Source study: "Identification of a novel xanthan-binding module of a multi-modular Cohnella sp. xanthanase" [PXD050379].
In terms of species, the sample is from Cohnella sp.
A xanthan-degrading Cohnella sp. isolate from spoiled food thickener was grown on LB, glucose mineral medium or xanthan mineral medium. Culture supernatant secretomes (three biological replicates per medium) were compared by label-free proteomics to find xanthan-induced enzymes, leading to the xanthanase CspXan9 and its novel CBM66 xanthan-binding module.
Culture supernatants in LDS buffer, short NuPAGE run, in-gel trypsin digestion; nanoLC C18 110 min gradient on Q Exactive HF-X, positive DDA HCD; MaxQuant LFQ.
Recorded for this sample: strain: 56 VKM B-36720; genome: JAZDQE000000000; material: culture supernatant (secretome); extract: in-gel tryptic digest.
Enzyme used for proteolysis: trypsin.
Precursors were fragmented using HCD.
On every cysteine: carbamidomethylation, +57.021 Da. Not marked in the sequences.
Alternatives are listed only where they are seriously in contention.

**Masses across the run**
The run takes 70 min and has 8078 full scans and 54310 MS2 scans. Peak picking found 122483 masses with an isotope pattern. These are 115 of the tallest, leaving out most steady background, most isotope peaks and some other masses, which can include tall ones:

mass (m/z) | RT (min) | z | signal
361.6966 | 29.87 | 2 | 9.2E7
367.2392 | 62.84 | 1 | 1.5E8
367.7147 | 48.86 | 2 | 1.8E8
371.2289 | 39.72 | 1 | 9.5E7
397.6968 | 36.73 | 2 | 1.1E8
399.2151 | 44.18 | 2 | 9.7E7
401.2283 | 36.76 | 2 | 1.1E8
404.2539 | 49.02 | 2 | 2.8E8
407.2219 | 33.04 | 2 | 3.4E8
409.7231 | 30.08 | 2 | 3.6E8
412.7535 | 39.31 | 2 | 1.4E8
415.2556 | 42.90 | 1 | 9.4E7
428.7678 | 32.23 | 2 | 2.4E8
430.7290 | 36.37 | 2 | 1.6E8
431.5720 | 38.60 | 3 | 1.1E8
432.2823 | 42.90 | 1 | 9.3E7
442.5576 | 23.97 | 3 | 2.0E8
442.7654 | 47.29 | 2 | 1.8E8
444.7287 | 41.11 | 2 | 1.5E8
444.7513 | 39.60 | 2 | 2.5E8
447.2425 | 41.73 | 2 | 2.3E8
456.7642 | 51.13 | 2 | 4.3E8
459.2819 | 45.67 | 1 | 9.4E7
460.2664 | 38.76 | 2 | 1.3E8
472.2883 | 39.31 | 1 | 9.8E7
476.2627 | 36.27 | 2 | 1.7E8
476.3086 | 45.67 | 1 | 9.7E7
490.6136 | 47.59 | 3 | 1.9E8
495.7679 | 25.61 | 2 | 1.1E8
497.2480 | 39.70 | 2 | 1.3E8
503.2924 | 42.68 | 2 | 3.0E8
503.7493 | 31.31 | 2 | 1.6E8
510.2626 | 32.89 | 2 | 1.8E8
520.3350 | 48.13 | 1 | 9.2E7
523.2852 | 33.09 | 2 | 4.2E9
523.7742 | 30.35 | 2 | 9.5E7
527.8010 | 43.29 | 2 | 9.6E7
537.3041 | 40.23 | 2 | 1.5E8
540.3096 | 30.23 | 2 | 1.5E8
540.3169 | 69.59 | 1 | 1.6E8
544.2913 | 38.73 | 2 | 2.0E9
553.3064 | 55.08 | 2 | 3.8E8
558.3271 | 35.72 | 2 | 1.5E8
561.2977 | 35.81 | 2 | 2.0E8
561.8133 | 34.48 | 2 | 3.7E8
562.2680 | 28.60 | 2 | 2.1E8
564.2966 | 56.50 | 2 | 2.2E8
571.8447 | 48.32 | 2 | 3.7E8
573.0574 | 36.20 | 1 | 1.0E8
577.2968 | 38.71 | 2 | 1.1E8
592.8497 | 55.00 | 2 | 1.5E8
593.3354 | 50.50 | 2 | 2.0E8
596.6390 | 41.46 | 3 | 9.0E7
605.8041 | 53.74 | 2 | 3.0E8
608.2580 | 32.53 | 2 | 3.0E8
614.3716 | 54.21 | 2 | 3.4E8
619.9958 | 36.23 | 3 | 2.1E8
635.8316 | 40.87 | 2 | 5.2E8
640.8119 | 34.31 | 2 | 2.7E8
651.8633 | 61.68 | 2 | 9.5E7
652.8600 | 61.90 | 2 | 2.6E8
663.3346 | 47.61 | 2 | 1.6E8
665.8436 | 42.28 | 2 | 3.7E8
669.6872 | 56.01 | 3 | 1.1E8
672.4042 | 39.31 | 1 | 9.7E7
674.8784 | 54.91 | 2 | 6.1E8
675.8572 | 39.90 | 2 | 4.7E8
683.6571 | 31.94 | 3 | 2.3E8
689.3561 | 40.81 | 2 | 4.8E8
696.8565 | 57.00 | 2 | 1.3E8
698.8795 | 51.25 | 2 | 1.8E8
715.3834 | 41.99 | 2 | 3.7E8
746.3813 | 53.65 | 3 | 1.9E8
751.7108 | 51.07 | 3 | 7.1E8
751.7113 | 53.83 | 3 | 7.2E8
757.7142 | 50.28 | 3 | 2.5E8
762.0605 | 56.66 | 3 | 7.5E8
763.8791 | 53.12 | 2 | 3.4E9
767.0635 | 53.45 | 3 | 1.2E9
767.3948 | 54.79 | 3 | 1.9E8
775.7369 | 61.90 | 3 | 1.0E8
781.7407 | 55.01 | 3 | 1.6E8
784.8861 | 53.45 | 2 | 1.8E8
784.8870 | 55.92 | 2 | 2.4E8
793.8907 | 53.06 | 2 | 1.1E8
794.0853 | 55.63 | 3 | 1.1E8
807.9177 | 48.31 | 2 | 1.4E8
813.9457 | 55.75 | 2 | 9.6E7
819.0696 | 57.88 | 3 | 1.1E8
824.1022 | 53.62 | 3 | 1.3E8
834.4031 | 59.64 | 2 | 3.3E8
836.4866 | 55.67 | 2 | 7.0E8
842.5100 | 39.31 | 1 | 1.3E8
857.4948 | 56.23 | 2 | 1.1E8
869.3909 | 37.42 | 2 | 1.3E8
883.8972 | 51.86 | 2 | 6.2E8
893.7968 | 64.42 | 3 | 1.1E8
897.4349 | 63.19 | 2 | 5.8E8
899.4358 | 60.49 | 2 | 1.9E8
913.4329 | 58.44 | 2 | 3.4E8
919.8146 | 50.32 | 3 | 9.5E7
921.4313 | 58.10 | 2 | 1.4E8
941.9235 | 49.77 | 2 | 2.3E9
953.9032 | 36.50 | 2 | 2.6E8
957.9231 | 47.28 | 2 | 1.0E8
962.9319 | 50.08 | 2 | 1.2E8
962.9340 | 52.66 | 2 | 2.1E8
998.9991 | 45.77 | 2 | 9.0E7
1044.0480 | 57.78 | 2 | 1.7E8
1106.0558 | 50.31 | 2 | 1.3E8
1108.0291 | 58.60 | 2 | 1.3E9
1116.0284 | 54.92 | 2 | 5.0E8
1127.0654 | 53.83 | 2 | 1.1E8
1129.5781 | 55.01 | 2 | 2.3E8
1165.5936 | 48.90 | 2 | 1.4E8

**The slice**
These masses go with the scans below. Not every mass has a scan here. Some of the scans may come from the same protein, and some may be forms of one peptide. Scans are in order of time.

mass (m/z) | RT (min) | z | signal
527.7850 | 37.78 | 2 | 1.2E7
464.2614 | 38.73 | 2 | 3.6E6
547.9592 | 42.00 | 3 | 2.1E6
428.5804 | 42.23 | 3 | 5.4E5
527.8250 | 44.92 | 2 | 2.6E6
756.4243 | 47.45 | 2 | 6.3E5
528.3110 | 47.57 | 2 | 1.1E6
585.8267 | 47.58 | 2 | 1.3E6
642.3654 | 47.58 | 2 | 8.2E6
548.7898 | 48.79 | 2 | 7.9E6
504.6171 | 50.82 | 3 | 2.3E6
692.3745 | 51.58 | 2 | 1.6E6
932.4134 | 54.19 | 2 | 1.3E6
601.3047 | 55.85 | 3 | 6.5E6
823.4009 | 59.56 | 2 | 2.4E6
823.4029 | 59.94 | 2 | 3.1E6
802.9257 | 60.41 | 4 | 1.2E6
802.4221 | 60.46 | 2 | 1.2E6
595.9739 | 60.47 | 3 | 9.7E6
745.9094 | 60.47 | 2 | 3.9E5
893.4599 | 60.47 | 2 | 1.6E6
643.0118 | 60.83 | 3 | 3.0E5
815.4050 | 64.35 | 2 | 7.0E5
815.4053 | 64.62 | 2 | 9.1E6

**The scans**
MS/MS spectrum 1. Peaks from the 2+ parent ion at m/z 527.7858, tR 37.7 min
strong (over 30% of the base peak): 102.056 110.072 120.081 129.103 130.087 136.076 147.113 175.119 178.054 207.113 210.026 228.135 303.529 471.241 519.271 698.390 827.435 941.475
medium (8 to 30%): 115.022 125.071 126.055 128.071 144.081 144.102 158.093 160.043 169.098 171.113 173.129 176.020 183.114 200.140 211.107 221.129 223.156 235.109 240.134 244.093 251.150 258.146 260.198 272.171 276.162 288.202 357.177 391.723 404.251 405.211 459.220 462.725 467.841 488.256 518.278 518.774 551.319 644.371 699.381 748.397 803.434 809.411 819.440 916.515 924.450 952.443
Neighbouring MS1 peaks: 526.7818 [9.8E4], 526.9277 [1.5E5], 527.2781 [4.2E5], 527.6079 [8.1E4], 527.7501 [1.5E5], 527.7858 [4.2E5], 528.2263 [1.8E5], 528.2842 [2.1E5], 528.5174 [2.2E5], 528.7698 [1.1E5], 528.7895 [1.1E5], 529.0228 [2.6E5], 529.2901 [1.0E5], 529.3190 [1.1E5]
Possible sequences: {"LNEFFKEK": "near certain, 99%"}
From: Putative aldouronate transport system substrate-binding protein (DFP98_115177, A0A3D9JN80, Cohnella phaseoli)
Assigned peaks: y1-H2O (129.10), y1 (147.11), y6 (827.44), b2 (228.14), y5 (698.39), imm(F) (120.08), y7 (941.48), y1-NH3 (130.09), prec-NH3++ (519.27), y7++ (471.24), imm(E) (102.06), y4 (551.32), prec-H2O++ (518.77), b2-NH3 (211.11), y2-H2O (258.15), b3 (357.18), y3 (404.25), y7-NH3 (924.45), y7-NH3++ (462.73), y4++ (276.16), a2 (200.14), y6-H2O++ (405.21)

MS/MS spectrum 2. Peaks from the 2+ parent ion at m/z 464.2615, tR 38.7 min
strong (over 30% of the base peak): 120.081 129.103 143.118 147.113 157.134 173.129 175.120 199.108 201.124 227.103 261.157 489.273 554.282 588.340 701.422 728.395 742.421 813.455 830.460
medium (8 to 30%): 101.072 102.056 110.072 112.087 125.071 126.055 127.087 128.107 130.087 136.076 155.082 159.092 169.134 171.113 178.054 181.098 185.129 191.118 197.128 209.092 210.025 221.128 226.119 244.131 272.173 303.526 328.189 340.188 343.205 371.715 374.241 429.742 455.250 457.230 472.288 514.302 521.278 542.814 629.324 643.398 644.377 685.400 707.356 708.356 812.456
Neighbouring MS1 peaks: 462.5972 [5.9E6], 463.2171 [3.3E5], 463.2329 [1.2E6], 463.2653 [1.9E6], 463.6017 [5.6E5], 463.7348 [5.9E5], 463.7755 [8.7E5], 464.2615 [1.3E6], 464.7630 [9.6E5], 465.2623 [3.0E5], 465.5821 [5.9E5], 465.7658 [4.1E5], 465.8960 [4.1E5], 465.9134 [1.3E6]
Possible sequences: {"PELVDINK": "near certain, 99%"}
From: Putative aldouronate transport system substrate-binding protein (DFP98_115177, A0A3D9JN80, Cohnella phaseoli)
Assigned peaks: b2 (227.10), y1-H2O (129.10), a2 (199.11), y6 (701.42), y1 (147.11), y5 (588.34), y4 (489.27), y7 (830.46), y2 (261.16), b5 (554.28), y1-NH3 (130.09), y3 (374.24), b3 (340.19), imm(E) (102.06), LVD internal (328.19), ELVD internal (457.23), b2-H2O (209.09), y2-NH3 (244.13), y7-H2O (812.46)

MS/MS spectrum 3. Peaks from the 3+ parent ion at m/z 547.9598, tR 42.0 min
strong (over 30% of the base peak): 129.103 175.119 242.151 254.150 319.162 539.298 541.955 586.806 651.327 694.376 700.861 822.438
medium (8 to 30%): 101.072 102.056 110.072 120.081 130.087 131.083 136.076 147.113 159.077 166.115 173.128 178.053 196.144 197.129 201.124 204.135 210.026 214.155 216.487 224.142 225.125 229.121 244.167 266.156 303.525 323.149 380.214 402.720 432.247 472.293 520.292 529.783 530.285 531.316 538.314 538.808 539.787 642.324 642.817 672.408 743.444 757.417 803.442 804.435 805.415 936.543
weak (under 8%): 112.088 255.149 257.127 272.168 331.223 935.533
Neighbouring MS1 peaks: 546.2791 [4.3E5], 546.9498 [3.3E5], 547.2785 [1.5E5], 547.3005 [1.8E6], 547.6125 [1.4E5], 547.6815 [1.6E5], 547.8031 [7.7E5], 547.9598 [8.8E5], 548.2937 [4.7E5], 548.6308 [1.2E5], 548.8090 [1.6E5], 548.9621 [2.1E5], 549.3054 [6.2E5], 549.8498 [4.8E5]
Possible sequences: {"QLVQ[+0.9840]NGIELDAERR": "very likely, 90%", "QLVQN[+0.9840]GIELDAERR": "long shot, 10%"}
These differ only in where the modification sits.
From: SPFH domain-containing protein (KB449_07870, A0ABT6TFZ3, Cohnella hashimotonis)
Assigned peaks for the first candidate: prec-H2O+++ (541.96), y12++ (700.86), y11++ (651.33), y10++ (586.81), y1 (175.12), b2 (242.15), y9++ 13C (530.29), a2 (214.16), y9++ (529.78), y11-H2O++ (642.32), y11-NH3++ (642.82), a1 (101.07), imm(E) (102.06), b2-H2O (224.14), y13++ (757.42), y4++ (266.16), b2-NH3 (225.13), y2++ (166.12), y6++ (380.21), imm(R-NH3) (112.09), y2 (331.22)

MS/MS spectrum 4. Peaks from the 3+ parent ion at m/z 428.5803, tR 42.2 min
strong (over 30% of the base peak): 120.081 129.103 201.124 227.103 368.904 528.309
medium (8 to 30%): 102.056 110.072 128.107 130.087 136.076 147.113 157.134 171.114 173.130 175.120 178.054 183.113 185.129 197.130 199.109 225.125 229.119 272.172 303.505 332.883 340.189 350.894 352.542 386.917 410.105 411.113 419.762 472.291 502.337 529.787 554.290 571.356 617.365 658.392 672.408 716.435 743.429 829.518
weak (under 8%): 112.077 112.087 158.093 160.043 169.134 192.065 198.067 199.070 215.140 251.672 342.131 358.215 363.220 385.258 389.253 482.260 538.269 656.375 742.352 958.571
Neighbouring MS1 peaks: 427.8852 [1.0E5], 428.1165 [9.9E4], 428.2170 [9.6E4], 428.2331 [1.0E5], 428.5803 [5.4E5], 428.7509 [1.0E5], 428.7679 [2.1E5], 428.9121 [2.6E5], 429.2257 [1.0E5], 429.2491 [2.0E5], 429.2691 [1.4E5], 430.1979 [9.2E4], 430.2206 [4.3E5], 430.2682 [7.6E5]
Possible sequences: {"LDPELVDINKK": "near certain, 99%"}
From: Putative aldouronate transport system substrate-binding protein (DFP98_115177, A0A3D9JN80, Cohnella phaseoli)
Assigned peaks: a2 (201.12), y9++ (528.31), y1-H2O (129.10), b2 (229.12), y6 (716.44), y1 (147.11), y5 (617.37), y7 (829.52), y9+++ (352.54), y1-NH3 (130.09), PEL internal (340.19), y4 (502.34), imm(E) (102.06), y3 (389.25), y8 (958.57), DPE internal (342.13), y4++ (251.67)

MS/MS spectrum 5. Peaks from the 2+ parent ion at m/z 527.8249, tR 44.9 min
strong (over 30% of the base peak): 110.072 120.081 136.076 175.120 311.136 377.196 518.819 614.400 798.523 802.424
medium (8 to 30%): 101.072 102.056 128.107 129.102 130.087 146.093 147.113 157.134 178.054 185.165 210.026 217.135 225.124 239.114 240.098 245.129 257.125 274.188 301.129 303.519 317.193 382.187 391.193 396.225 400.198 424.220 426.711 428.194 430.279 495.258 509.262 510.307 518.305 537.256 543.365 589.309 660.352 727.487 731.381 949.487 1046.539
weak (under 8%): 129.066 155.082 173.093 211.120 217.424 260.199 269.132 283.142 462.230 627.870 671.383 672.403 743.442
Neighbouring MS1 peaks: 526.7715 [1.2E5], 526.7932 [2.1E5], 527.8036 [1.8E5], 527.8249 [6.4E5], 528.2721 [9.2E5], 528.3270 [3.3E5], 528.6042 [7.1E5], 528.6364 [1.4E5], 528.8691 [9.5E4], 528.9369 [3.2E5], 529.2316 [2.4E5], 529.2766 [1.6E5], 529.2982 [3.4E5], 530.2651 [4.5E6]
Possible sequences: {"QQAIAIIAAR": "near certain, 99%"}
From: SPFH domain-containing protein (KB449_07870, A0ABT6TFZ3, Cohnella hashimotonis)
Assigned peaks: prec-H2O++ (518.82), y6 (614.40), b3-NH3 (311.14), y8 (798.52), y1 (175.12), y5 (543.37), y4 (430.28), b2-NH3 (240.10), y7 (727.49), b2-H2O (239.11), y3 (317.19), b4-NH3 (424.22), a1 (101.07), b2 (257.13), b5-NH3 (495.26)

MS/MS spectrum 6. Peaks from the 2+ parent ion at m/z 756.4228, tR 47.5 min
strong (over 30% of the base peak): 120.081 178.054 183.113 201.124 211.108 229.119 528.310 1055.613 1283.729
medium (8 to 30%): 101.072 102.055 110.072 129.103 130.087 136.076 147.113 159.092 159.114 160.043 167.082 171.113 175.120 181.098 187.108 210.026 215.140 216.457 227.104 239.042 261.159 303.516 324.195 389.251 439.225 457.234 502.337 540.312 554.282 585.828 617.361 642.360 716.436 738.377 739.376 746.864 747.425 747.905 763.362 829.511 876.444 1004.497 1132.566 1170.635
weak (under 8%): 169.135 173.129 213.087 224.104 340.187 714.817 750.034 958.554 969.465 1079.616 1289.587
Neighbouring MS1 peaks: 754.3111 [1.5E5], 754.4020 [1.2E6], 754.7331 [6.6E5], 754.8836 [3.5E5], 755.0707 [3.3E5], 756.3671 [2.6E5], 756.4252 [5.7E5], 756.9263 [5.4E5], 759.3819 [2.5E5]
Against scan 4, the neutral mass is about 228.11 Da heavier. Recurring here: scan 4's y1, y3, y4, y5, y6, y7, y8 and y9++. Moved by the same mass: that scan's b2 to 457.23 (b4 here).
Possible sequences: {"[+27.9949]-TVLDPELVDINKK": "toss-up, 50%", "T[+27.9949]VLDPELVDINKK": "long shot, 5%"}
These differ only in where the modification sits.
From: Putative aldouronate transport system substrate-binding protein (DFP98_115177, A0A3D9JN80, Cohnella phaseoli), if the peptide is right
Assigned peaks for the first candidate: y9 (1055.61), b2-H2O (211.11), y9++ (528.31), a2 (201.12), b2 (229.12), y11 (1283.73), y10 (1170.64), y1-H2O (129.10), prec-H2O++ (747.43), a1 (102.06), y1 (147.11), PE internal (227.10), y10++ (585.83), prec-NH3++ (747.91), y6 (716.44), y1-NH3 (130.09), y7 (829.51), y5 (617.36), y4 (502.34), b3-H2O (324.20), y3 (389.25), b5 (554.28), b4-H2O (439.23), b4 (457.23), y11++ (642.36), PEL internal (340.19), y8 (958.55), DP internal (213.09)

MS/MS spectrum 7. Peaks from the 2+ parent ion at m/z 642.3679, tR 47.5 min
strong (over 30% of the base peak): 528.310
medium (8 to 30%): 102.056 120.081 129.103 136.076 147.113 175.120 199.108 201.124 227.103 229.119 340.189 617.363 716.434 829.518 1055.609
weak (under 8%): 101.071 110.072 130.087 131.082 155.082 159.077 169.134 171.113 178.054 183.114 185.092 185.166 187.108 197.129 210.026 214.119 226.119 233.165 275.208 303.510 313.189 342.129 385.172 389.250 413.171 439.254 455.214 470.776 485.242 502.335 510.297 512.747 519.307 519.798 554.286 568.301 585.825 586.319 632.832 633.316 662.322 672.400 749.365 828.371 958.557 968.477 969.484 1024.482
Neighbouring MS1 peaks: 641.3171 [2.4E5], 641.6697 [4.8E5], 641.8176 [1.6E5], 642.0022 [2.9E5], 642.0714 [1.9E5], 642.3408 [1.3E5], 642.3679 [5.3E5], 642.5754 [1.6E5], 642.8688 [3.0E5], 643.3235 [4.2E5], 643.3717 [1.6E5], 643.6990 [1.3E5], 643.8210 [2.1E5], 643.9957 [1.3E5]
Same neutral mass as scan 4, at another charge, but 5 min later. The peaks in common include scan 4's y1, y3, y4, y5, y6, y7, y8 and y9++.
Possible sequences: {"LDPELVDINKK": "near certain, 99%"}
From: Putative aldouronate transport system substrate-binding protein (DFP98_115177, A0A3D9JN80, Cohnella phaseoli)
Assigned peaks: y9++ (528.31), PE internal (227.10), y7 (829.52), y6 (716.43), y1-H2O (129.10), y9 (1055.61), imm(E) (102.06), b2 (229.12), PE-CO internal (199.11), PEL internal (340.19), y5 (617.36), a2 (201.12), y1 (147.11), y8 (958.56), y10++ (585.83), y1-NH3 (130.09), y4 (502.34), PELVD internal (554.29), b4 (455.21), y9-NH3++ (519.80), DPE internal (342.13), y9-H2O++ (519.31), b5 (568.30), y3 (389.25), PELV internal (439.25), y8-H2O++ (470.78), y2 (275.21)

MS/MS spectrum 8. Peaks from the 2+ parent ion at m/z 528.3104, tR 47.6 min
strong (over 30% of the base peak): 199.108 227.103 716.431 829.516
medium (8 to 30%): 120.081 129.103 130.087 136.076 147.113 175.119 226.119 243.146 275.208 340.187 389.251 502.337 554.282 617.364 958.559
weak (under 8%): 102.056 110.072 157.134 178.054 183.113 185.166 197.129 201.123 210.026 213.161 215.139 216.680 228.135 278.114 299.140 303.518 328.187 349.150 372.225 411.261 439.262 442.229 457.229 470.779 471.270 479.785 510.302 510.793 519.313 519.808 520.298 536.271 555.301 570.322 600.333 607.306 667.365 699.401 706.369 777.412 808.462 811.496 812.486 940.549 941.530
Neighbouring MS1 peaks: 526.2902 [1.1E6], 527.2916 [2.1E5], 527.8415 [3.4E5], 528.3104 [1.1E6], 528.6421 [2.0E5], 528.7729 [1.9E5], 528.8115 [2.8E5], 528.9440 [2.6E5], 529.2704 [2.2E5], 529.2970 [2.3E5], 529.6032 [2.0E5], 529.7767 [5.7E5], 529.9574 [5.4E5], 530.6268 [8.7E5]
Relative to scan 2, this peptide measures about 128.10 Da heavier. The peaks in common include that scan's b2, b3, b5 and y1. Moved by the same mass: scan 2's y2 to 389.25 (y3 here), y3 to 502.34 (y4 here), y4 to 617.36 (y5 here), y5 to 716.43 (y6 here), y6 to 829.52 (y7 here).
Possible sequences: {"PELVDINKK": "near certain, 99%"}
From: Putative aldouronate transport system substrate-binding protein (DFP98_115177, A0A3D9JN80, Cohnella phaseoli)
Assigned peaks: b2 (227.10), y7 (829.52), a2 (199.11), y6 (716.43), b3 (340.19), y8 (958.56), y1-H2O (129.10), y5 (617.36), y1 (147.11), y4 (502.34), b5 (554.28), y3 (389.25), y1-NH3 (130.09), NK internal (243.15), y2 (275.21), LVD internal (328.19), y7-NH3 (812.49), y8-H2O (940.55), imm(E) (102.06), y8-H2O++ (470.78), LV-CO internal (185.17), y8-NH3 (941.53), y8++ (479.79), IN internal (228.14), b5-H2O (536.27), y6-NH3 (699.40), b6 (667.37), y8-NH3++ (471.27), y3-NH3 (372.23), y5-NH3 (600.33), ELVD internal (457.23), VDIN internal (442.23), LV internal (213.16)

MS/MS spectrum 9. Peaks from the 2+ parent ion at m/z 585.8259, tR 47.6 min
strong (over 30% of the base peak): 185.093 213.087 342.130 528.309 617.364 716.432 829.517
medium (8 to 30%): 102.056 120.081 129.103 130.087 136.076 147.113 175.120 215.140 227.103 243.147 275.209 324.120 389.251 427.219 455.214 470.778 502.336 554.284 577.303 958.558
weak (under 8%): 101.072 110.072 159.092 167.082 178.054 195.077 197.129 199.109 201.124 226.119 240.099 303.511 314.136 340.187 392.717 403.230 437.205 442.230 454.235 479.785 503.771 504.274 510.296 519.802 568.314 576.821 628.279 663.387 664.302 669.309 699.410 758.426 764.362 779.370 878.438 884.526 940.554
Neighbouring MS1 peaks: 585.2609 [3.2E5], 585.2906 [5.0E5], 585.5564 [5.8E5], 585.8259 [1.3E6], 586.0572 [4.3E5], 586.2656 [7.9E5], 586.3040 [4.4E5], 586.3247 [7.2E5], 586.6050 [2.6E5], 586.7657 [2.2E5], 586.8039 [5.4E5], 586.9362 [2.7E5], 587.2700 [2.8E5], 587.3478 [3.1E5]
Compared with scan 4, this peptide measures about 113.08 Da lighter. The peaks in common include that scan's y1, y3, y4, y5, y6, y7, y8 and y9++.
Possible sequences: {"DPELVDINKK": "near certain, 99%"}
From: Putative aldouronate transport system substrate-binding protein (DFP98_115177, A0A3D9JN80, Cohnella phaseoli)
Assigned peaks: b3 (342.13), y6 (716.43), y9++ (528.31), y7 (829.52), a2 (185.09), b2 (213.09), y5 (617.36), imm(E) (102.06), y1-H2O (129.10), y8 (958.56), y4 (502.34), b4 (455.21), PE internal (227.10), y1 (147.11), a4 (427.22), y3 (389.25), y8-H2O++ (470.78), y1-NH3 (130.09), b3-H2O (324.12), b5 (554.28), NK internal (243.15), y2 (275.21), PEL internal (340.19), PE-CO internal (199.11), prec-H2O++ (576.82), b2-H2O (195.08), y8-H2O (940.55), a3 (314.14), y8++ (479.79), b6 (669.31), y6-NH3 (699.41), b4-H2O (437.21), VDIN internal (442.23)

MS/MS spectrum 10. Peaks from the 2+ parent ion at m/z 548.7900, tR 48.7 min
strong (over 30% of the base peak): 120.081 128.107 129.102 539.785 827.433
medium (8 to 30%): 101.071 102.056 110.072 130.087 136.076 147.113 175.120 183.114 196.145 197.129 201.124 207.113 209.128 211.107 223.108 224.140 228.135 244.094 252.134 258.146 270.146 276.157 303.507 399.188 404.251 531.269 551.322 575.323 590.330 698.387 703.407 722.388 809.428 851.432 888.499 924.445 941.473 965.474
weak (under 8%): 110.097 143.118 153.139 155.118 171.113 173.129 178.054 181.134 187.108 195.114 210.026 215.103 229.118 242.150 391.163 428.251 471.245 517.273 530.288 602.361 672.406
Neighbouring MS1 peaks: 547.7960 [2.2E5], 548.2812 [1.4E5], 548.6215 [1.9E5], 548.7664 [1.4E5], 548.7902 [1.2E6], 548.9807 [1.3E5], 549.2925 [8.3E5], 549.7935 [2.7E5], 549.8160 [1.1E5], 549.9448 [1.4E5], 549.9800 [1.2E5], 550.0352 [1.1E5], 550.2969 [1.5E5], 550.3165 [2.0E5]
Relative to scan 1, the neutral mass is about 42.01 Da heavier. Recurring here: that scan's y1, y3, y4, y5, y6, y7 and y7++. Moved by the same mass: that scan's b2 to 270.15, b3 to 399.19.
Possible sequences: {"[+42.0106]-LNEFFKEK": "likely, 80%"}
From: Putative aldouronate transport system substrate-binding protein (DFP98_115177, A0A3D9JN80, Cohnella phaseoli), if the peptide is right
Assigned peaks: a1 (128.11), y1-H2O (129.10), y6 (827.43), imm(F) (120.08), prec-H2O++ (539.79), y1 (147.11), y5 (698.39), y7 (941.47), b2-H2O (252.13), y4 (551.32), y1-NH3 (130.09), b2 (270.15), y3 (404.25), imm(E) (102.06), NE internal (244.09), y2-H2O (258.15), y7-NH3 (924.45), y6-H2O (809.43), y2 (276.16), b3 (399.19), y7++ (471.25), NEF internal (391.16), a2 (242.15)

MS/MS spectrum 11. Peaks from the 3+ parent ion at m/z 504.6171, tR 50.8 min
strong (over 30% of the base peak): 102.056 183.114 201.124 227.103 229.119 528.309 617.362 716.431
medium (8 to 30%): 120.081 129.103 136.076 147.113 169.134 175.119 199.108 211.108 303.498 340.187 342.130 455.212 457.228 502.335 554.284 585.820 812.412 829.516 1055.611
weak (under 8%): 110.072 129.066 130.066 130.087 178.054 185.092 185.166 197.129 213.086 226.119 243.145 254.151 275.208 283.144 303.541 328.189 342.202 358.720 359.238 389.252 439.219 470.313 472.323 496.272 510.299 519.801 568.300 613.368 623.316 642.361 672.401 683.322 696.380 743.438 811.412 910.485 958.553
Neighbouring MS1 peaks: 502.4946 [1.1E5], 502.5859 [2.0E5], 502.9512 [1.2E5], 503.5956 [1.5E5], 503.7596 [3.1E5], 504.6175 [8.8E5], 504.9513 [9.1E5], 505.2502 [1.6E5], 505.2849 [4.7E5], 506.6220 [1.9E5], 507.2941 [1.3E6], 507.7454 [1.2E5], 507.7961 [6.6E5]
Against scan 7, this peptide measures about 228.11 Da heavier. The peaks in common include scan 7's y4, y5, y6, y7, y8, y9, y9++ and y10++. Moved by the same mass: scan 7's b2 to 457.23 (b4 here), b4 to 683.32 (b6 here).
Possible sequences: {"[+27.9949]-TVLDPELVDINKK": "likely, 80%"}
From: Putative aldouronate transport system substrate-binding protein (DFP98_115177, A0A3D9JN80, Cohnella phaseoli), if the peptide is right
Assigned peaks: a2 (201.12), y9++ (528.31), y6 (716.43), a1 (102.06), b2 (229.12), PE internal (227.10), y5 (617.36), y7 (829.52), y1-H2O (129.10), b4 (457.23), DPE internal (342.13), b2-H2O (211.11), y4 (502.34), y1 (147.11), PEL internal (340.19), PE-CO internal (199.11), LDPE internal (455.21), y10++ (585.82), b5 (554.28), y9 (1055.61), y8 (958.55), y3 (389.25), b4-H2O (439.22), y1-NH3 (130.09), NK internal (243.15), b6 (683.32), y6++ (358.72), y2 (275.21), y11++ (642.36), b3 (342.20), DP-CO internal (185.09), y9-NH3++ (519.80), DP internal (213.09), VLD internal (328.19)

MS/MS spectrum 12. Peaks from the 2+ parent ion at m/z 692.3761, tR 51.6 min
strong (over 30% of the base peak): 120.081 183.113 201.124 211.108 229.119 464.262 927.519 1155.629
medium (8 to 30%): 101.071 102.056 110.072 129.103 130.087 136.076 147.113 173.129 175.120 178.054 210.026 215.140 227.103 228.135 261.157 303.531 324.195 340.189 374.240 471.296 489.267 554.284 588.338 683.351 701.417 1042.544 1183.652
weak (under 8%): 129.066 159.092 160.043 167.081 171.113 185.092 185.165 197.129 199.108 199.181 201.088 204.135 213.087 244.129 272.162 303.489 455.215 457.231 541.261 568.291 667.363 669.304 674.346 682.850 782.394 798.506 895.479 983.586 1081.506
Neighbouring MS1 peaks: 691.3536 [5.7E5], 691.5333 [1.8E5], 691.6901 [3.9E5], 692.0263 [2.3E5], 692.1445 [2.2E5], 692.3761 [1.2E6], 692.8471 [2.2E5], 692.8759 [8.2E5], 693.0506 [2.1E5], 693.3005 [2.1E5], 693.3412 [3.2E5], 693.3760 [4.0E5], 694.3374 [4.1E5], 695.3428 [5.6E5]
Compared with scan 2, this peptide measures about 456.23 Da heavier. The peaks in common include scan 2's y1, y2, y3, y4, y5 and y6.
Possible sequences: {"[+27.9949]-TVLDPELVDINK": "likely, 80%"}
From: Putative aldouronate transport system substrate-binding protein (DFP98_115177, A0A3D9JN80, Cohnella phaseoli), if the peptide is right
Assigned peaks: a2 (201.12), y8 (927.52), b2-H2O (211.11), b2 (229.12), y8++ (464.26), y10 (1155.63), y9 (1042.54), y1-H2O (129.10), a1 (102.06), b5 (554.28), y1 (147.11), y5 (588.34), y4 (489.27), PE internal (227.10), b3-H2O (324.20), PEL internal (340.19), y6 (701.42), y1-NH3 (130.09), y2 (261.16), IN internal (228.14), y3 (374.24), b4 (457.23), DP-CO internal (185.09), y2-NH3 (244.13), DP internal (213.09), LDPE internal (455.22), PE-CO internal (199.11), b8 (895.48)

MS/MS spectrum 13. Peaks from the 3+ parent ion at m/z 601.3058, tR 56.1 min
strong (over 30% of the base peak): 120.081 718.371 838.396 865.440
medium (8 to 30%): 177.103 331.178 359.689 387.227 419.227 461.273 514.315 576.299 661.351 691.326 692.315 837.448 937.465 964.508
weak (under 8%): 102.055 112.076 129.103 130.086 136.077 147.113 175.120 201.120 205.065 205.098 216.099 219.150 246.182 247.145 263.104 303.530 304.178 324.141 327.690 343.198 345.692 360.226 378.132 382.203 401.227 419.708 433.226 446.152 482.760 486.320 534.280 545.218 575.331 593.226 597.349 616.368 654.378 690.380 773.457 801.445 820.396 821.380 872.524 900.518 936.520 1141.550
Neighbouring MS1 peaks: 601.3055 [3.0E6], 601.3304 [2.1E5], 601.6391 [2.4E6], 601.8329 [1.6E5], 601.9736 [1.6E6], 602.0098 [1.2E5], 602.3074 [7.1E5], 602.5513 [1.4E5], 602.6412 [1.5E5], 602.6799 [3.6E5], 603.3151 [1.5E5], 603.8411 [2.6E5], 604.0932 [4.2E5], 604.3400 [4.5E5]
Possible sequences: {"RFPLM[+15.9949]GFVFDDTNVK": "near certain, 99%"}
From: Putative aldouronate transport system substrate-binding protein (DFP98_115177, A0A3D9JN80, Cohnella phaseoli)
Assigned peaks: imm(F) (120.08), y7 (838.40), b6 (718.37), b7 (865.44), b4 (514.32), y6 (691.33), y8 (937.47), b5++ (331.18), b6++ (359.69), b5 (661.35), y5 (576.30), GF-CO internal (177.10), y4 (461.27), b8 (964.51), a7 (837.45), FV-CO internal (219.15), b2 (304.18), y10 (1141.55), y1 (147.11), b3 (401.23), y3 (360.23), b6-CH4SO (654.38), b7-CH4SO (801.45), b7++ (433.23), a8 (936.52), y1-H2O (129.10), a6 (690.38), b8-CH4SO (900.52), y1-NH3 (130.09), FV internal (247.15), M[+15.9949]G internal (205.07), FD internal (263.10), GF internal (205.10), a4 (486.32), b3++ (201.12), b5-CH4SO (597.35), DDTN internal (446.15), y2 (246.18), FDD internal (378.13), TN internal (216.10), b8++ (482.76), y3-NH3 (343.20)

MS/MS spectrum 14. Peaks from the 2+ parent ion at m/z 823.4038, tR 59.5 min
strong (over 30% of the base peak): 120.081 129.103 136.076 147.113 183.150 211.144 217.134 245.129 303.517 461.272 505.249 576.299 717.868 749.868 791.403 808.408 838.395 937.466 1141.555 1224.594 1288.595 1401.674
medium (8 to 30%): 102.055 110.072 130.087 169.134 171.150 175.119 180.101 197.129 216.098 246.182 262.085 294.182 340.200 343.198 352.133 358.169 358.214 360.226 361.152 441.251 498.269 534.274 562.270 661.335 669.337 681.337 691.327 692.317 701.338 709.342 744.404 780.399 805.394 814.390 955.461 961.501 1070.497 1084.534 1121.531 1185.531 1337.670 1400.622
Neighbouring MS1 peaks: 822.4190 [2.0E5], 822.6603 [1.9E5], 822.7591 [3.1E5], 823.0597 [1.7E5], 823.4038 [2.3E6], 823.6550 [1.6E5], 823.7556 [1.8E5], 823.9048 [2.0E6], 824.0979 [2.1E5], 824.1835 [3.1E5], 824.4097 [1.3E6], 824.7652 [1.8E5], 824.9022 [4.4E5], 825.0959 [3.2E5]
Compared with scan 13, the neutral mass is about 156.10 Da lighter. Recurring here: that scan's y2, y3, y4, y5, y6, y7, y8 and y10. Shifted by that mass: scan 13's b3 to 245.13 (b2 here), b4 to 358.21 (b3 here), b5 to 505.25 (b4 here), b6 to 562.27 (b5 here), b7 to 709.34 (b6 here).
Possible sequences: {"FPLM[+15.9949]GFVFDDTNVK": "near certain, 99%"}
From: Putative aldouronate transport system substrate-binding protein (DFP98_115177, A0A3D9JN80, Cohnella phaseoli)
Assigned peaks: y13++ (749.87), y10 (1141.56), prec-CH4SO++ (791.40), b2 (245.13), a2 (217.13), y7 (838.40), y1 (147.11), y4 (461.27), y8 (937.47), imm(F) (120.08), y11 (1288.60), y11-CH4SO (1224.59), y5 (576.30), y1-H2O (129.10), PL-CO internal (183.15), y12 (1401.67), b4 (505.25), PL internal (211.14), y13-CH4SO++ (717.87), b7 (808.41), y2 (246.18), b3 (358.21), b4-CH4SO (441.25), b5 (562.27), y6 (691.33), y9 (1084.53), y1-NH3 (130.09), y12-CH4SO (1337.67), b6 (709.34), y3 (360.23), prec-H2O++ (814.39), b10 (1185.53), b9 (1070.50), a5 (534.27), PLM[+15.9949]GFV internal (661.34), b7-CH4SO (744.40), y12++ (701.34), b10-CH4SO (1121.53), b12 (1400.62), y3-NH3 (343.20), TN internal (216.10), b5-CH4SO (498.27), b3-H2O (340.20), M[+15.9949]GF internal (352.13)

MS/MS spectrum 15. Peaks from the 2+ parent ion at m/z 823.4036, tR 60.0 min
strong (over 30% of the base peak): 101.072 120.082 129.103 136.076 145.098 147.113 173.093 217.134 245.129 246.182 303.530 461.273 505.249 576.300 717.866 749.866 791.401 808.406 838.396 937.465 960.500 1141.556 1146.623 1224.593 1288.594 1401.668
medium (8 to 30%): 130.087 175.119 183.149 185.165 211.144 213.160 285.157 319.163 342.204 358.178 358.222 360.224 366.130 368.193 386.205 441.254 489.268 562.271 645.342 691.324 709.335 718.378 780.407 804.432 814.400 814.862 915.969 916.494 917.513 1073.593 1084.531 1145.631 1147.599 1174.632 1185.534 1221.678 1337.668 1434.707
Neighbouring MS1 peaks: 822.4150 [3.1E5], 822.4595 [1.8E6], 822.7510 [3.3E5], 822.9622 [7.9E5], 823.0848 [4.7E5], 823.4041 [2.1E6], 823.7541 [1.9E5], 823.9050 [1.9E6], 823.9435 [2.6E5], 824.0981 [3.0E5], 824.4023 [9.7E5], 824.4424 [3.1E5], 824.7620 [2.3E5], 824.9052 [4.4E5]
Same precursor as scan 14 and at about the same time. Shared peaks include that scan's y6, y7, y8, y9, y10, y11, y12 and y13++.
Possible sequences: {"FPLM[+15.9949]GFVFDDTNVK": "near certain, 99%"}
From: Putative aldouronate transport system substrate-binding protein (DFP98_115177, A0A3D9JN80, Cohnella phaseoli)
Assigned peaks: y10 (1141.56), prec-CH4SO++ (791.40), y13++ (749.87), b2 (245.13), y1 (147.11), y7 (838.40), a2 (217.13), y4 (461.27), y8 (937.47), imm(F) (120.08), y1-H2O (129.10), y11-CH4SO (1224.59), b4 (505.25), y11 (1288.59), y13-CH4SO++ (717.87), b7 (808.41), y12 (1401.67), y5 (576.30), y2 (246.18), y1-NH3 (130.09), PL-CO internal (183.15), y9 (1084.53), PL internal (211.14), y12-CH4SO (1337.67), y6 (691.32), PLM[+15.9949] internal (358.18), b5 (562.27), b10 (1185.53), prec-H2O++ (814.40), b6 (709.34), b6-CH4SO (645.34), y3 (360.22)
Further peaks fit a co-eluting peptide: VLEMTIEELDLSVR (2+), giving y1 (175.12), b2 (213.16), b3 (342.20), y8 (960.50), y9 (1073.59), y10 (1174.63)

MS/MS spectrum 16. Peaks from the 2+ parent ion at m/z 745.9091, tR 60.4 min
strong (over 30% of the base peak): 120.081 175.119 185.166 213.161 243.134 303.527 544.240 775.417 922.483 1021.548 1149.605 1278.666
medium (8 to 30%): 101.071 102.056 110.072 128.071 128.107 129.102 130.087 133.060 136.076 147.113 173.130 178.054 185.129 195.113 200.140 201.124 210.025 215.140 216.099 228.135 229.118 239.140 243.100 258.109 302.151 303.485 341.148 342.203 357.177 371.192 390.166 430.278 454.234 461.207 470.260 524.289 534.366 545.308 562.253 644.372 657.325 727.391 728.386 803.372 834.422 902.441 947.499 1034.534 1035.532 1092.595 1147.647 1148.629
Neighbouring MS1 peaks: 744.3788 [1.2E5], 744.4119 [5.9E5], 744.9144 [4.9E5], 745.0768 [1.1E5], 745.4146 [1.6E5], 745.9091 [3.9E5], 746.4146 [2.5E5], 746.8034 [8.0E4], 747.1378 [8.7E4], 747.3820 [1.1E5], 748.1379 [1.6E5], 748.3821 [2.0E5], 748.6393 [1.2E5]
Possible sequences: {"IVEGAVFMVDAALR": "near certain, 99%"}
From: SPFH domain-containing protein (KB449_07870, A0ABT6TFZ3, Cohnella hashimotonis)
Assigned peaks: y8 (922.48), a2 (185.17), b2 (213.16), y12 (1278.67), y9 (1021.55), imm(F) (120.08), y7 (775.42), y11 (1149.61), y1 (175.12), b3 (342.20), VEGA internal (357.18), imm(E) (102.06), GAV internal (228.14), y4 (430.28), EGA internal (258.11), y6 (644.37), b5 (470.26), y5 (545.31), VE-CO internal (201.12), y10 (1092.60), VE internal (229.12), DAAL internal (371.19), AL internal (185.13)

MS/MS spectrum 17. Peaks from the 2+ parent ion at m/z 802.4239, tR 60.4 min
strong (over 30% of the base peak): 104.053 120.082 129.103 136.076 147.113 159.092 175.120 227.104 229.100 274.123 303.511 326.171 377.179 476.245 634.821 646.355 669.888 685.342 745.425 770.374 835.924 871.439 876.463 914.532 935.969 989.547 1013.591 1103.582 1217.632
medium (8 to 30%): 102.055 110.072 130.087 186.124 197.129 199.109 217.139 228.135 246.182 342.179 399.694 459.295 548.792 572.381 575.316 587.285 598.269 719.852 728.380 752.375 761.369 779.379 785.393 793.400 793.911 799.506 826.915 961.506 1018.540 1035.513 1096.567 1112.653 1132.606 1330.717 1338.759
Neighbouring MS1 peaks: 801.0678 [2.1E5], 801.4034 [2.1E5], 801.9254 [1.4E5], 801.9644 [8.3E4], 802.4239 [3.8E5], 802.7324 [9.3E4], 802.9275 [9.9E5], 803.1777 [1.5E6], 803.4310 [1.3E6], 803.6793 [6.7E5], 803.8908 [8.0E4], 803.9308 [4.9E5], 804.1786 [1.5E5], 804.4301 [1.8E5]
Possible sequences: {"AAMINNLMVAVVSDR": "near certain, 99%"}
From: SPFH domain-containing protein (KB449_07870, A0ABT6TFZ3, Cohnella hashimotonis)
Assigned peaks: y8 (876.46), y11 (1217.63), b3 (274.12), imm(M) (104.05), y6 (646.36), y7 (745.43), y10 (1103.58), y1 (175.12), y4 (476.25), y9 (989.55), y3 (377.18), b6-NH3 (598.27), prec-NH3++ (793.91), y12 (1330.72), INN internal (342.18), b7 (728.38), y5 (575.32)

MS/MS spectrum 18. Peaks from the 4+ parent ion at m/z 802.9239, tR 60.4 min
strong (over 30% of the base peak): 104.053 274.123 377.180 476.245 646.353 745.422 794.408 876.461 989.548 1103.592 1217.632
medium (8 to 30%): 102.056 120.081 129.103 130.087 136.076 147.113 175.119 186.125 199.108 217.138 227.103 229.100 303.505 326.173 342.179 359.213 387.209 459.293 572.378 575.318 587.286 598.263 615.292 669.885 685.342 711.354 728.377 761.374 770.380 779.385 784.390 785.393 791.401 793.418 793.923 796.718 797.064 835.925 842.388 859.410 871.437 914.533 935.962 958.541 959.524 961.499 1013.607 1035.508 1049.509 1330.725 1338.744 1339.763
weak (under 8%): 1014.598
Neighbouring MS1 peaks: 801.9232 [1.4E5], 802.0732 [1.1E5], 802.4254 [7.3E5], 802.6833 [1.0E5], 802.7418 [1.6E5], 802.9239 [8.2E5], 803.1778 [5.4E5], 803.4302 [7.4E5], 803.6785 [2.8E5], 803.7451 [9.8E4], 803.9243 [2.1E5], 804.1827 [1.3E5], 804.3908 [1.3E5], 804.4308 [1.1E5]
Against scan 17, the neutral mass is about 1604.83 Da heavier. Shared peaks include that scan's y5, y6, y7, y8, y9, y10, y11 and y12.
Possible sequences: {"[-17.0265]-QLVQNGIELDAERRAAMINNLMVAVVSDR": "very likely, 90%"}
From: SPFH domain-containing protein (KB449_07870, A0ABT6TFZ3, Cohnella hashimotonis)
Assigned peaks: y8 (876.46), AAM internal (274.12), y11 (1217.63), y6 (646.35), y7 (745.42), y4 (476.25), y9 (989.55), y10 (1103.59), imm(M) (104.05), y3 (377.18), y1 (175.12), y5 (575.32), y15-H2O++ 13C (793.92), AAMI internal (387.21), y15-H2O++ (793.42), y12 (1330.73), imm(E) (102.06), VQN internal (342.18), b9-NH3 (961.50)

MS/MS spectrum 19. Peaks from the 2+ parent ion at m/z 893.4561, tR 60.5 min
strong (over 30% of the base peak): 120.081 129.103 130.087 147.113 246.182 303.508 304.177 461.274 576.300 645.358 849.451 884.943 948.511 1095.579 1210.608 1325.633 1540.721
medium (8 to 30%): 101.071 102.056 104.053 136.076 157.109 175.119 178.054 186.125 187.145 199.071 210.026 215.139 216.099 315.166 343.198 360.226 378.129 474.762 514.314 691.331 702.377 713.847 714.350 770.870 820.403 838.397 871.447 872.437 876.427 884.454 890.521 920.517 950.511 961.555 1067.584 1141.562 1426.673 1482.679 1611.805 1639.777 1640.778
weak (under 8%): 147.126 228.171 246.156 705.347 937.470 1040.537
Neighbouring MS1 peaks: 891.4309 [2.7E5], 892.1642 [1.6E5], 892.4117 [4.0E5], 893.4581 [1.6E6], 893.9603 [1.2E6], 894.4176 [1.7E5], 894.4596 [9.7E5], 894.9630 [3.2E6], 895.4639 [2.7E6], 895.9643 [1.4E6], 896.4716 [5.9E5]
Against scan 13, this peptide measures about 16.00 Da lighter. Recurring here: scan 13's y2, y3, y4, y5, y6, y7, y8 and y10. Moved by the same mass, divided by the ion's charge: scan 13's b5 to 645.36, b6 to 702.38, b7 to 849.45, b8 to 948.51, b8++ to 474.76.
Possible sequences: {"RFPLMGFVFDDTNVK": "near certain, 99%"}
From: Putative aldouronate transport system substrate-binding protein (DFP98_115177, A0A3D9JN80, Cohnella phaseoli)
Assigned peaks: y1 (147.11), y4 (461.27), prec-NH3++ (884.94), b11 (1325.63), y5 (576.30), b8 (948.51), y1-H2O (129.10), b10 (1210.61), y2 (246.18), b13 (1540.72), imm(F) (120.08), b7 (849.45), y1-NH3 (130.09), b9 (1095.58), b2 (304.18), b5 (645.36), prec-H2O++ (884.45), b14 13C (1640.78), y3 (360.23), y6 (691.33), b12++ 13C (714.35), b12++ (713.85), b14++ (820.40), b12 (1426.67), b14 (1639.78), b6 (702.38), TN internal (216.10), y3-NH3 (343.20), y7 (838.40), b13++ (770.87), y10 (1141.56), y14-H2O (1611.81), b4 (514.31), FDD internal (378.13), imm(M) (104.05), a9 (1067.58), a8 (920.52), TNV internal (315.17), b8++ (474.76), y8 (937.47), y2-H2O (228.17)

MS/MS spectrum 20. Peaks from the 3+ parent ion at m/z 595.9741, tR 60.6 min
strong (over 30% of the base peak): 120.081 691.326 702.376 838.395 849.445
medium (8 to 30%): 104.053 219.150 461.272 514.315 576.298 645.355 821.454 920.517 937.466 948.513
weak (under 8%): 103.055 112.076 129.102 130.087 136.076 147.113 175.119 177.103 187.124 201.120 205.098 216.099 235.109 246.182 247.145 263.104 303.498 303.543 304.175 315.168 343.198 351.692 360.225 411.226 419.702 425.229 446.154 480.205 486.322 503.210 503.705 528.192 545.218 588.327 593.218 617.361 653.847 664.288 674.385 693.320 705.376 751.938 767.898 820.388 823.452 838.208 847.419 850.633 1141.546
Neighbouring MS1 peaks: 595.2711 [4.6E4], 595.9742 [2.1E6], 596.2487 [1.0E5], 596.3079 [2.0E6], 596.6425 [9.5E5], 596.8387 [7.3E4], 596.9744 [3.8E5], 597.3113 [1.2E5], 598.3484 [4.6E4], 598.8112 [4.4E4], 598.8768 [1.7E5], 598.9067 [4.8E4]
The same neutral mass as scan 19, in a different charge state and at about the same time. The peaks in common include that scan's y2, y3, y4, y5, y6, y7, y8 and y10.
Possible sequences: {"RFPLMGFVFDDTNVK": "near certain, 99%"}
From: Putative aldouronate transport system substrate-binding protein (DFP98_115177, A0A3D9JN80, Cohnella phaseoli)
Assigned peaks: imm(F) (120.08), y7 (838.40), b6 (702.38), b7 (849.45), y6 (691.33), b4 (514.32), b8 (948.51), a7 (821.45), y5 (576.30), y4 (461.27), a8 (920.52), FV-CO internal (219.15), imm(M) (104.05), b5 (645.36), y8 (937.47), b6++ (351.69), y7++ (419.70), GF-CO internal (177.10), y1 (147.11), a5 (617.36), y3 (360.23), FV internal (247.15), GF internal (205.10), a6 (674.39), DDTN internal (446.15), b2 (304.18), y2 (246.18), y1-H2O (129.10), FD internal (263.10), y1-NH3 (130.09), b3++ (201.12), a4 (486.32), y10 (1141.55), TNV internal (315.17), b7++ (425.23), FD-CO internal (235.11), y3-NH3 (343.20), TN internal (216.10)

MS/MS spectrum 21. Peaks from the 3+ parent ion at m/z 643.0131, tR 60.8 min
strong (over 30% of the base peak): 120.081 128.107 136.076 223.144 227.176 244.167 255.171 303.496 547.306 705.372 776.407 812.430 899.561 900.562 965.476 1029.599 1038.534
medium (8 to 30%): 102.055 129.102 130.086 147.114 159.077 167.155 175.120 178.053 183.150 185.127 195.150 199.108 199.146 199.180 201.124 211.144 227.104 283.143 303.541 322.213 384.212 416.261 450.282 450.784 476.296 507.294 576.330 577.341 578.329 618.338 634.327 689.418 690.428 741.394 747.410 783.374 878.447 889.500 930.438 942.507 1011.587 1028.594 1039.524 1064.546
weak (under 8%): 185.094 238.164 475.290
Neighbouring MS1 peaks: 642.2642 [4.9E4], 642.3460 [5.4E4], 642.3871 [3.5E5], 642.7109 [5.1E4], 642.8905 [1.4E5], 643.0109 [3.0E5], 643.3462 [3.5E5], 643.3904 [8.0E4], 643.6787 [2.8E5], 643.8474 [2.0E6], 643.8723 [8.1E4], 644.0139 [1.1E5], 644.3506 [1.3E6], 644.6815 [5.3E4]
Possible sequences: no confident match

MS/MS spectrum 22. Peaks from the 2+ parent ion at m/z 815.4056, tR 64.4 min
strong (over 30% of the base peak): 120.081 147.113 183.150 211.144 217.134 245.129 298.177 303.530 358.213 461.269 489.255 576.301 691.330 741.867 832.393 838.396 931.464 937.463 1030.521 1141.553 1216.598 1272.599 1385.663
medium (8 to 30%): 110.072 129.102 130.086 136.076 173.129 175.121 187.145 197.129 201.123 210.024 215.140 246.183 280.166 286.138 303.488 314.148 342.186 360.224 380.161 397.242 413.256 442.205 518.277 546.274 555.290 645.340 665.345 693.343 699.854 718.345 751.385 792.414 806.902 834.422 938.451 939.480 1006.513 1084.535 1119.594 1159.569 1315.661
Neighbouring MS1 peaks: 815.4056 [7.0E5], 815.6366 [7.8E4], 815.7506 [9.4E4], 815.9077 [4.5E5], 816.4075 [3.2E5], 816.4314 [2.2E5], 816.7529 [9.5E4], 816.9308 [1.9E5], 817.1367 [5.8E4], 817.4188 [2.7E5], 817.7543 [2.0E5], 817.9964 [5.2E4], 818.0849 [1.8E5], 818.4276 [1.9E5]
Compared with scan 15, the neutral mass is about 16.00 Da lighter. Shared peaks include scan 15's y3, y4, y5, y6, y7, y8, y9 and y10. Shifted by that mass: that scan's b4 to 489.26, b5 to 546.27, b6 to 693.34, b7 to 792.41, y11 to 1272.60.
Possible sequences: {"FPLMGFVFDDTNVK": "near certain, 99%"}
From: Putative aldouronate transport system substrate-binding protein (DFP98_115177, A0A3D9JN80, Cohnella phaseoli)
Assigned peaks: y10 (1141.55), b2 (245.13), y4 (461.27), b3 (358.21), y11 (1272.60), a2 (217.13), y7 (838.40), PL internal (211.14), y5 (576.30), imm(F) (120.08), y13++ (741.87), PL-CO internal (183.15), y8 (937.46), y6 (691.33), b4 (489.26), y12 (1385.66), y1 (147.11), y9 (1084.54), y1-H2O (129.10), b5 (546.27), y3 (360.22), PLM internal (342.19), b6 (693.34), y1-NH3 (130.09), b7 (792.41), y2 (246.18), prec-NH3++ (806.90), PLMGFV internal (645.34), b8 (939.48), a5 (518.28), a6 (665.35)
Further peaks fit a co-eluting peptide: ITTVGEVVNYIQSHA (2+), giving b2 (215.14), y3 (314.15), y4 (442.21), y5 (555.29), y7 (832.39), y8 (931.46), y10 (1159.57), y11 (1216.60), y12 (1315.66)

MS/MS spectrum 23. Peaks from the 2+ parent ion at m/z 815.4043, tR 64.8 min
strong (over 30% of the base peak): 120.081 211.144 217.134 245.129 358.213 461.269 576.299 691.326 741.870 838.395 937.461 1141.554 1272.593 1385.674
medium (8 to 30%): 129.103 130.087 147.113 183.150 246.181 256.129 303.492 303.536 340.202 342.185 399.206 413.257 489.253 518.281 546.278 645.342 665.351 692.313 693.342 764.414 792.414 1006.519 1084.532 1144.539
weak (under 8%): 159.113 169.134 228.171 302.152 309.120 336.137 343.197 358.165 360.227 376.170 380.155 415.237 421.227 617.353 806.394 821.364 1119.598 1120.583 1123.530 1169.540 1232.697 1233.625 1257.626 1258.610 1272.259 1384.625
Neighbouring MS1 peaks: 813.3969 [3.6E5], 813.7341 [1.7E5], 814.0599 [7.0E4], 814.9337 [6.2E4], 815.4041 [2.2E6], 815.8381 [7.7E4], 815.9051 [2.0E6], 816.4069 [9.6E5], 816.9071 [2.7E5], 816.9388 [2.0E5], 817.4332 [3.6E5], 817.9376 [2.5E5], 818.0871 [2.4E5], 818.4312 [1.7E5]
Same precursor as scan 22 and at about the same time. Recurring here: that scan's y6, y7, y8, y9, y10, y11, y12 and y13++.
Possible sequences: {"FPLMGFVFDDTNVK": "near certain, 99%"}
From: Putative aldouronate transport system substrate-binding protein (DFP98_115177, A0A3D9JN80, Cohnella phaseoli)
Assigned peaks: y10 (1141.55), b2 (245.13), b3 (358.21), y11 (1272.59), y7 (838.40), a2 (217.13), y4 (461.27), y13++ (741.87), y6 (691.33), PL internal (211.14), y8 (937.46), y12 (1385.67), y5 (576.30), imm(F) (120.08), b4 (489.25), PLM internal (342.19), y1 (147.11), PL-CO internal (183.15), y9 (1084.53), b7 (792.41), PLMGFV internal (645.34), b5 (546.28), a5 (518.28), a6 (665.35), y2 (246.18), y1-H2O (129.10), b6 (693.34), y1-NH3 (130.09), PLMG internal (399.21), a7 (764.41), b3-H2O (340.20), b12 (1384.63), prec-H2O++ (806.39), y3 (360.23), MGF internal (336.14), LMG internal (302.15), b10 (1169.54), y7-NH3 (821.36), y2-H2O (228.17), y3-NH3 (343.20)

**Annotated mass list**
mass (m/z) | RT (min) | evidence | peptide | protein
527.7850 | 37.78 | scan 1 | LNEFFKEK | Putative aldouronate transport system substrate-binding protein (A0A3D9JN80)
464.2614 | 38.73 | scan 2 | PELVDINK | Putative aldouronate transport system substrate-binding protein (A0A3D9JN80)
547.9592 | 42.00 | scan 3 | QLVQ[+0.9840]NGIELDAERR (site uncertain) | SPFH domain-containing protein (A0ABT6TFZ3)
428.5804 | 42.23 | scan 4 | LDPELVDINKK | Putative aldouronate transport system substrate-binding protein (A0A3D9JN80)
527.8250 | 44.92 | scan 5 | QQAIAIIAAR | SPFH domain-containing protein (A0ABT6TFZ3)
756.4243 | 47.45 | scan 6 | [+27.9949]-TVLDPELVDINKK (uncertain) | Putative aldouronate transport system substrate-binding protein (A0A3D9JN80), if the peptide is right
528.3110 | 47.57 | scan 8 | PELVDINKK | Putative aldouronate transport system substrate-binding protein (A0A3D9JN80)
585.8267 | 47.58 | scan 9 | DPELVDINKK | Putative aldouronate transport system substrate-binding protein (A0A3D9JN80)
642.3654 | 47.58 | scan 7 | LDPELVDINKK | Putative aldouronate transport system substrate-binding protein (A0A3D9JN80)
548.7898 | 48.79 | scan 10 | [+42.0106]-LNEFFKEK (uncertain) | Putative aldouronate transport system substrate-binding protein (A0A3D9JN80), if the peptide is right
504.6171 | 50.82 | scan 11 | [+27.9949]-TVLDPELVDINKK (uncertain) | Putative aldouronate transport system substrate-binding protein (A0A3D9JN80), if the peptide is right
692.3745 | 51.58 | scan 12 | [+27.9949]-TVLDPELVDINK (uncertain) | Putative aldouronate transport system substrate-binding protein (A0A3D9JN80), if the peptide is right
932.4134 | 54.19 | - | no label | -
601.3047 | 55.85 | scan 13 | RFPLM[+15.9949]GFVFDDTNVK | Putative aldouronate transport system substrate-binding protein (A0A3D9JN80)
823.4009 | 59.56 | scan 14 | FPLM[+15.9949]GFVFDDTNVK | Putative aldouronate transport system substrate-binding protein (A0A3D9JN80)
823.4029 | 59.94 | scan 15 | FPLM[+15.9949]GFVFDDTNVK | Putative aldouronate transport system substrate-binding protein (A0A3D9JN80)
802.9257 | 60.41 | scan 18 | [-17.0265]-QLVQNGIELDAERRAAMINNLMVAVVSDR | SPFH domain-containing protein (A0ABT6TFZ3)
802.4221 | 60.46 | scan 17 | AAMINNLMVAVVSDR | SPFH domain-containing protein (A0ABT6TFZ3)
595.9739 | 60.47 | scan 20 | RFPLMGFVFDDTNVK | Putative aldouronate transport system substrate-binding protein (A0A3D9JN80)
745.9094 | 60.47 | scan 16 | IVEGAVFMVDAALR | SPFH domain-containing protein (A0ABT6TFZ3)
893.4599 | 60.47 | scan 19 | RFPLMGFVFDDTNVK | Putative aldouronate transport system substrate-binding protein (A0A3D9JN80)
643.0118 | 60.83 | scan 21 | no label | -
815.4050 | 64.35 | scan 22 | FPLMGFVFDDTNVK | Putative aldouronate transport system substrate-binding protein (A0A3D9JN80)
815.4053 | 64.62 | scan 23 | FPLMGFVFDDTNVK | Putative aldouronate transport system substrate-binding protein (A0A3D9JN80)

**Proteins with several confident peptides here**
- Scans 1, 2, 4, 7, 8, 9, 13, 14, 15, 19, 20, 22 and 23: 7 peptides of Putative aldouronate transport system substrate-binding protein (DFP98_115177, A0A3D9JN80, Cohnella phaseoli). These scans cover residues 85-92, 279-289 and 460-474 of its 533 residues. Scans 6, 10, 11 and 12 may belong here too.
- Scans 3, 5, 16, 17 and 18: 5 peptides of SPFH domain-containing protein (KB449_07870, A0ABT6TFZ3, Cohnella hashimotonis). These scans cover residues 223-232 and 235-277 of its 290 residues.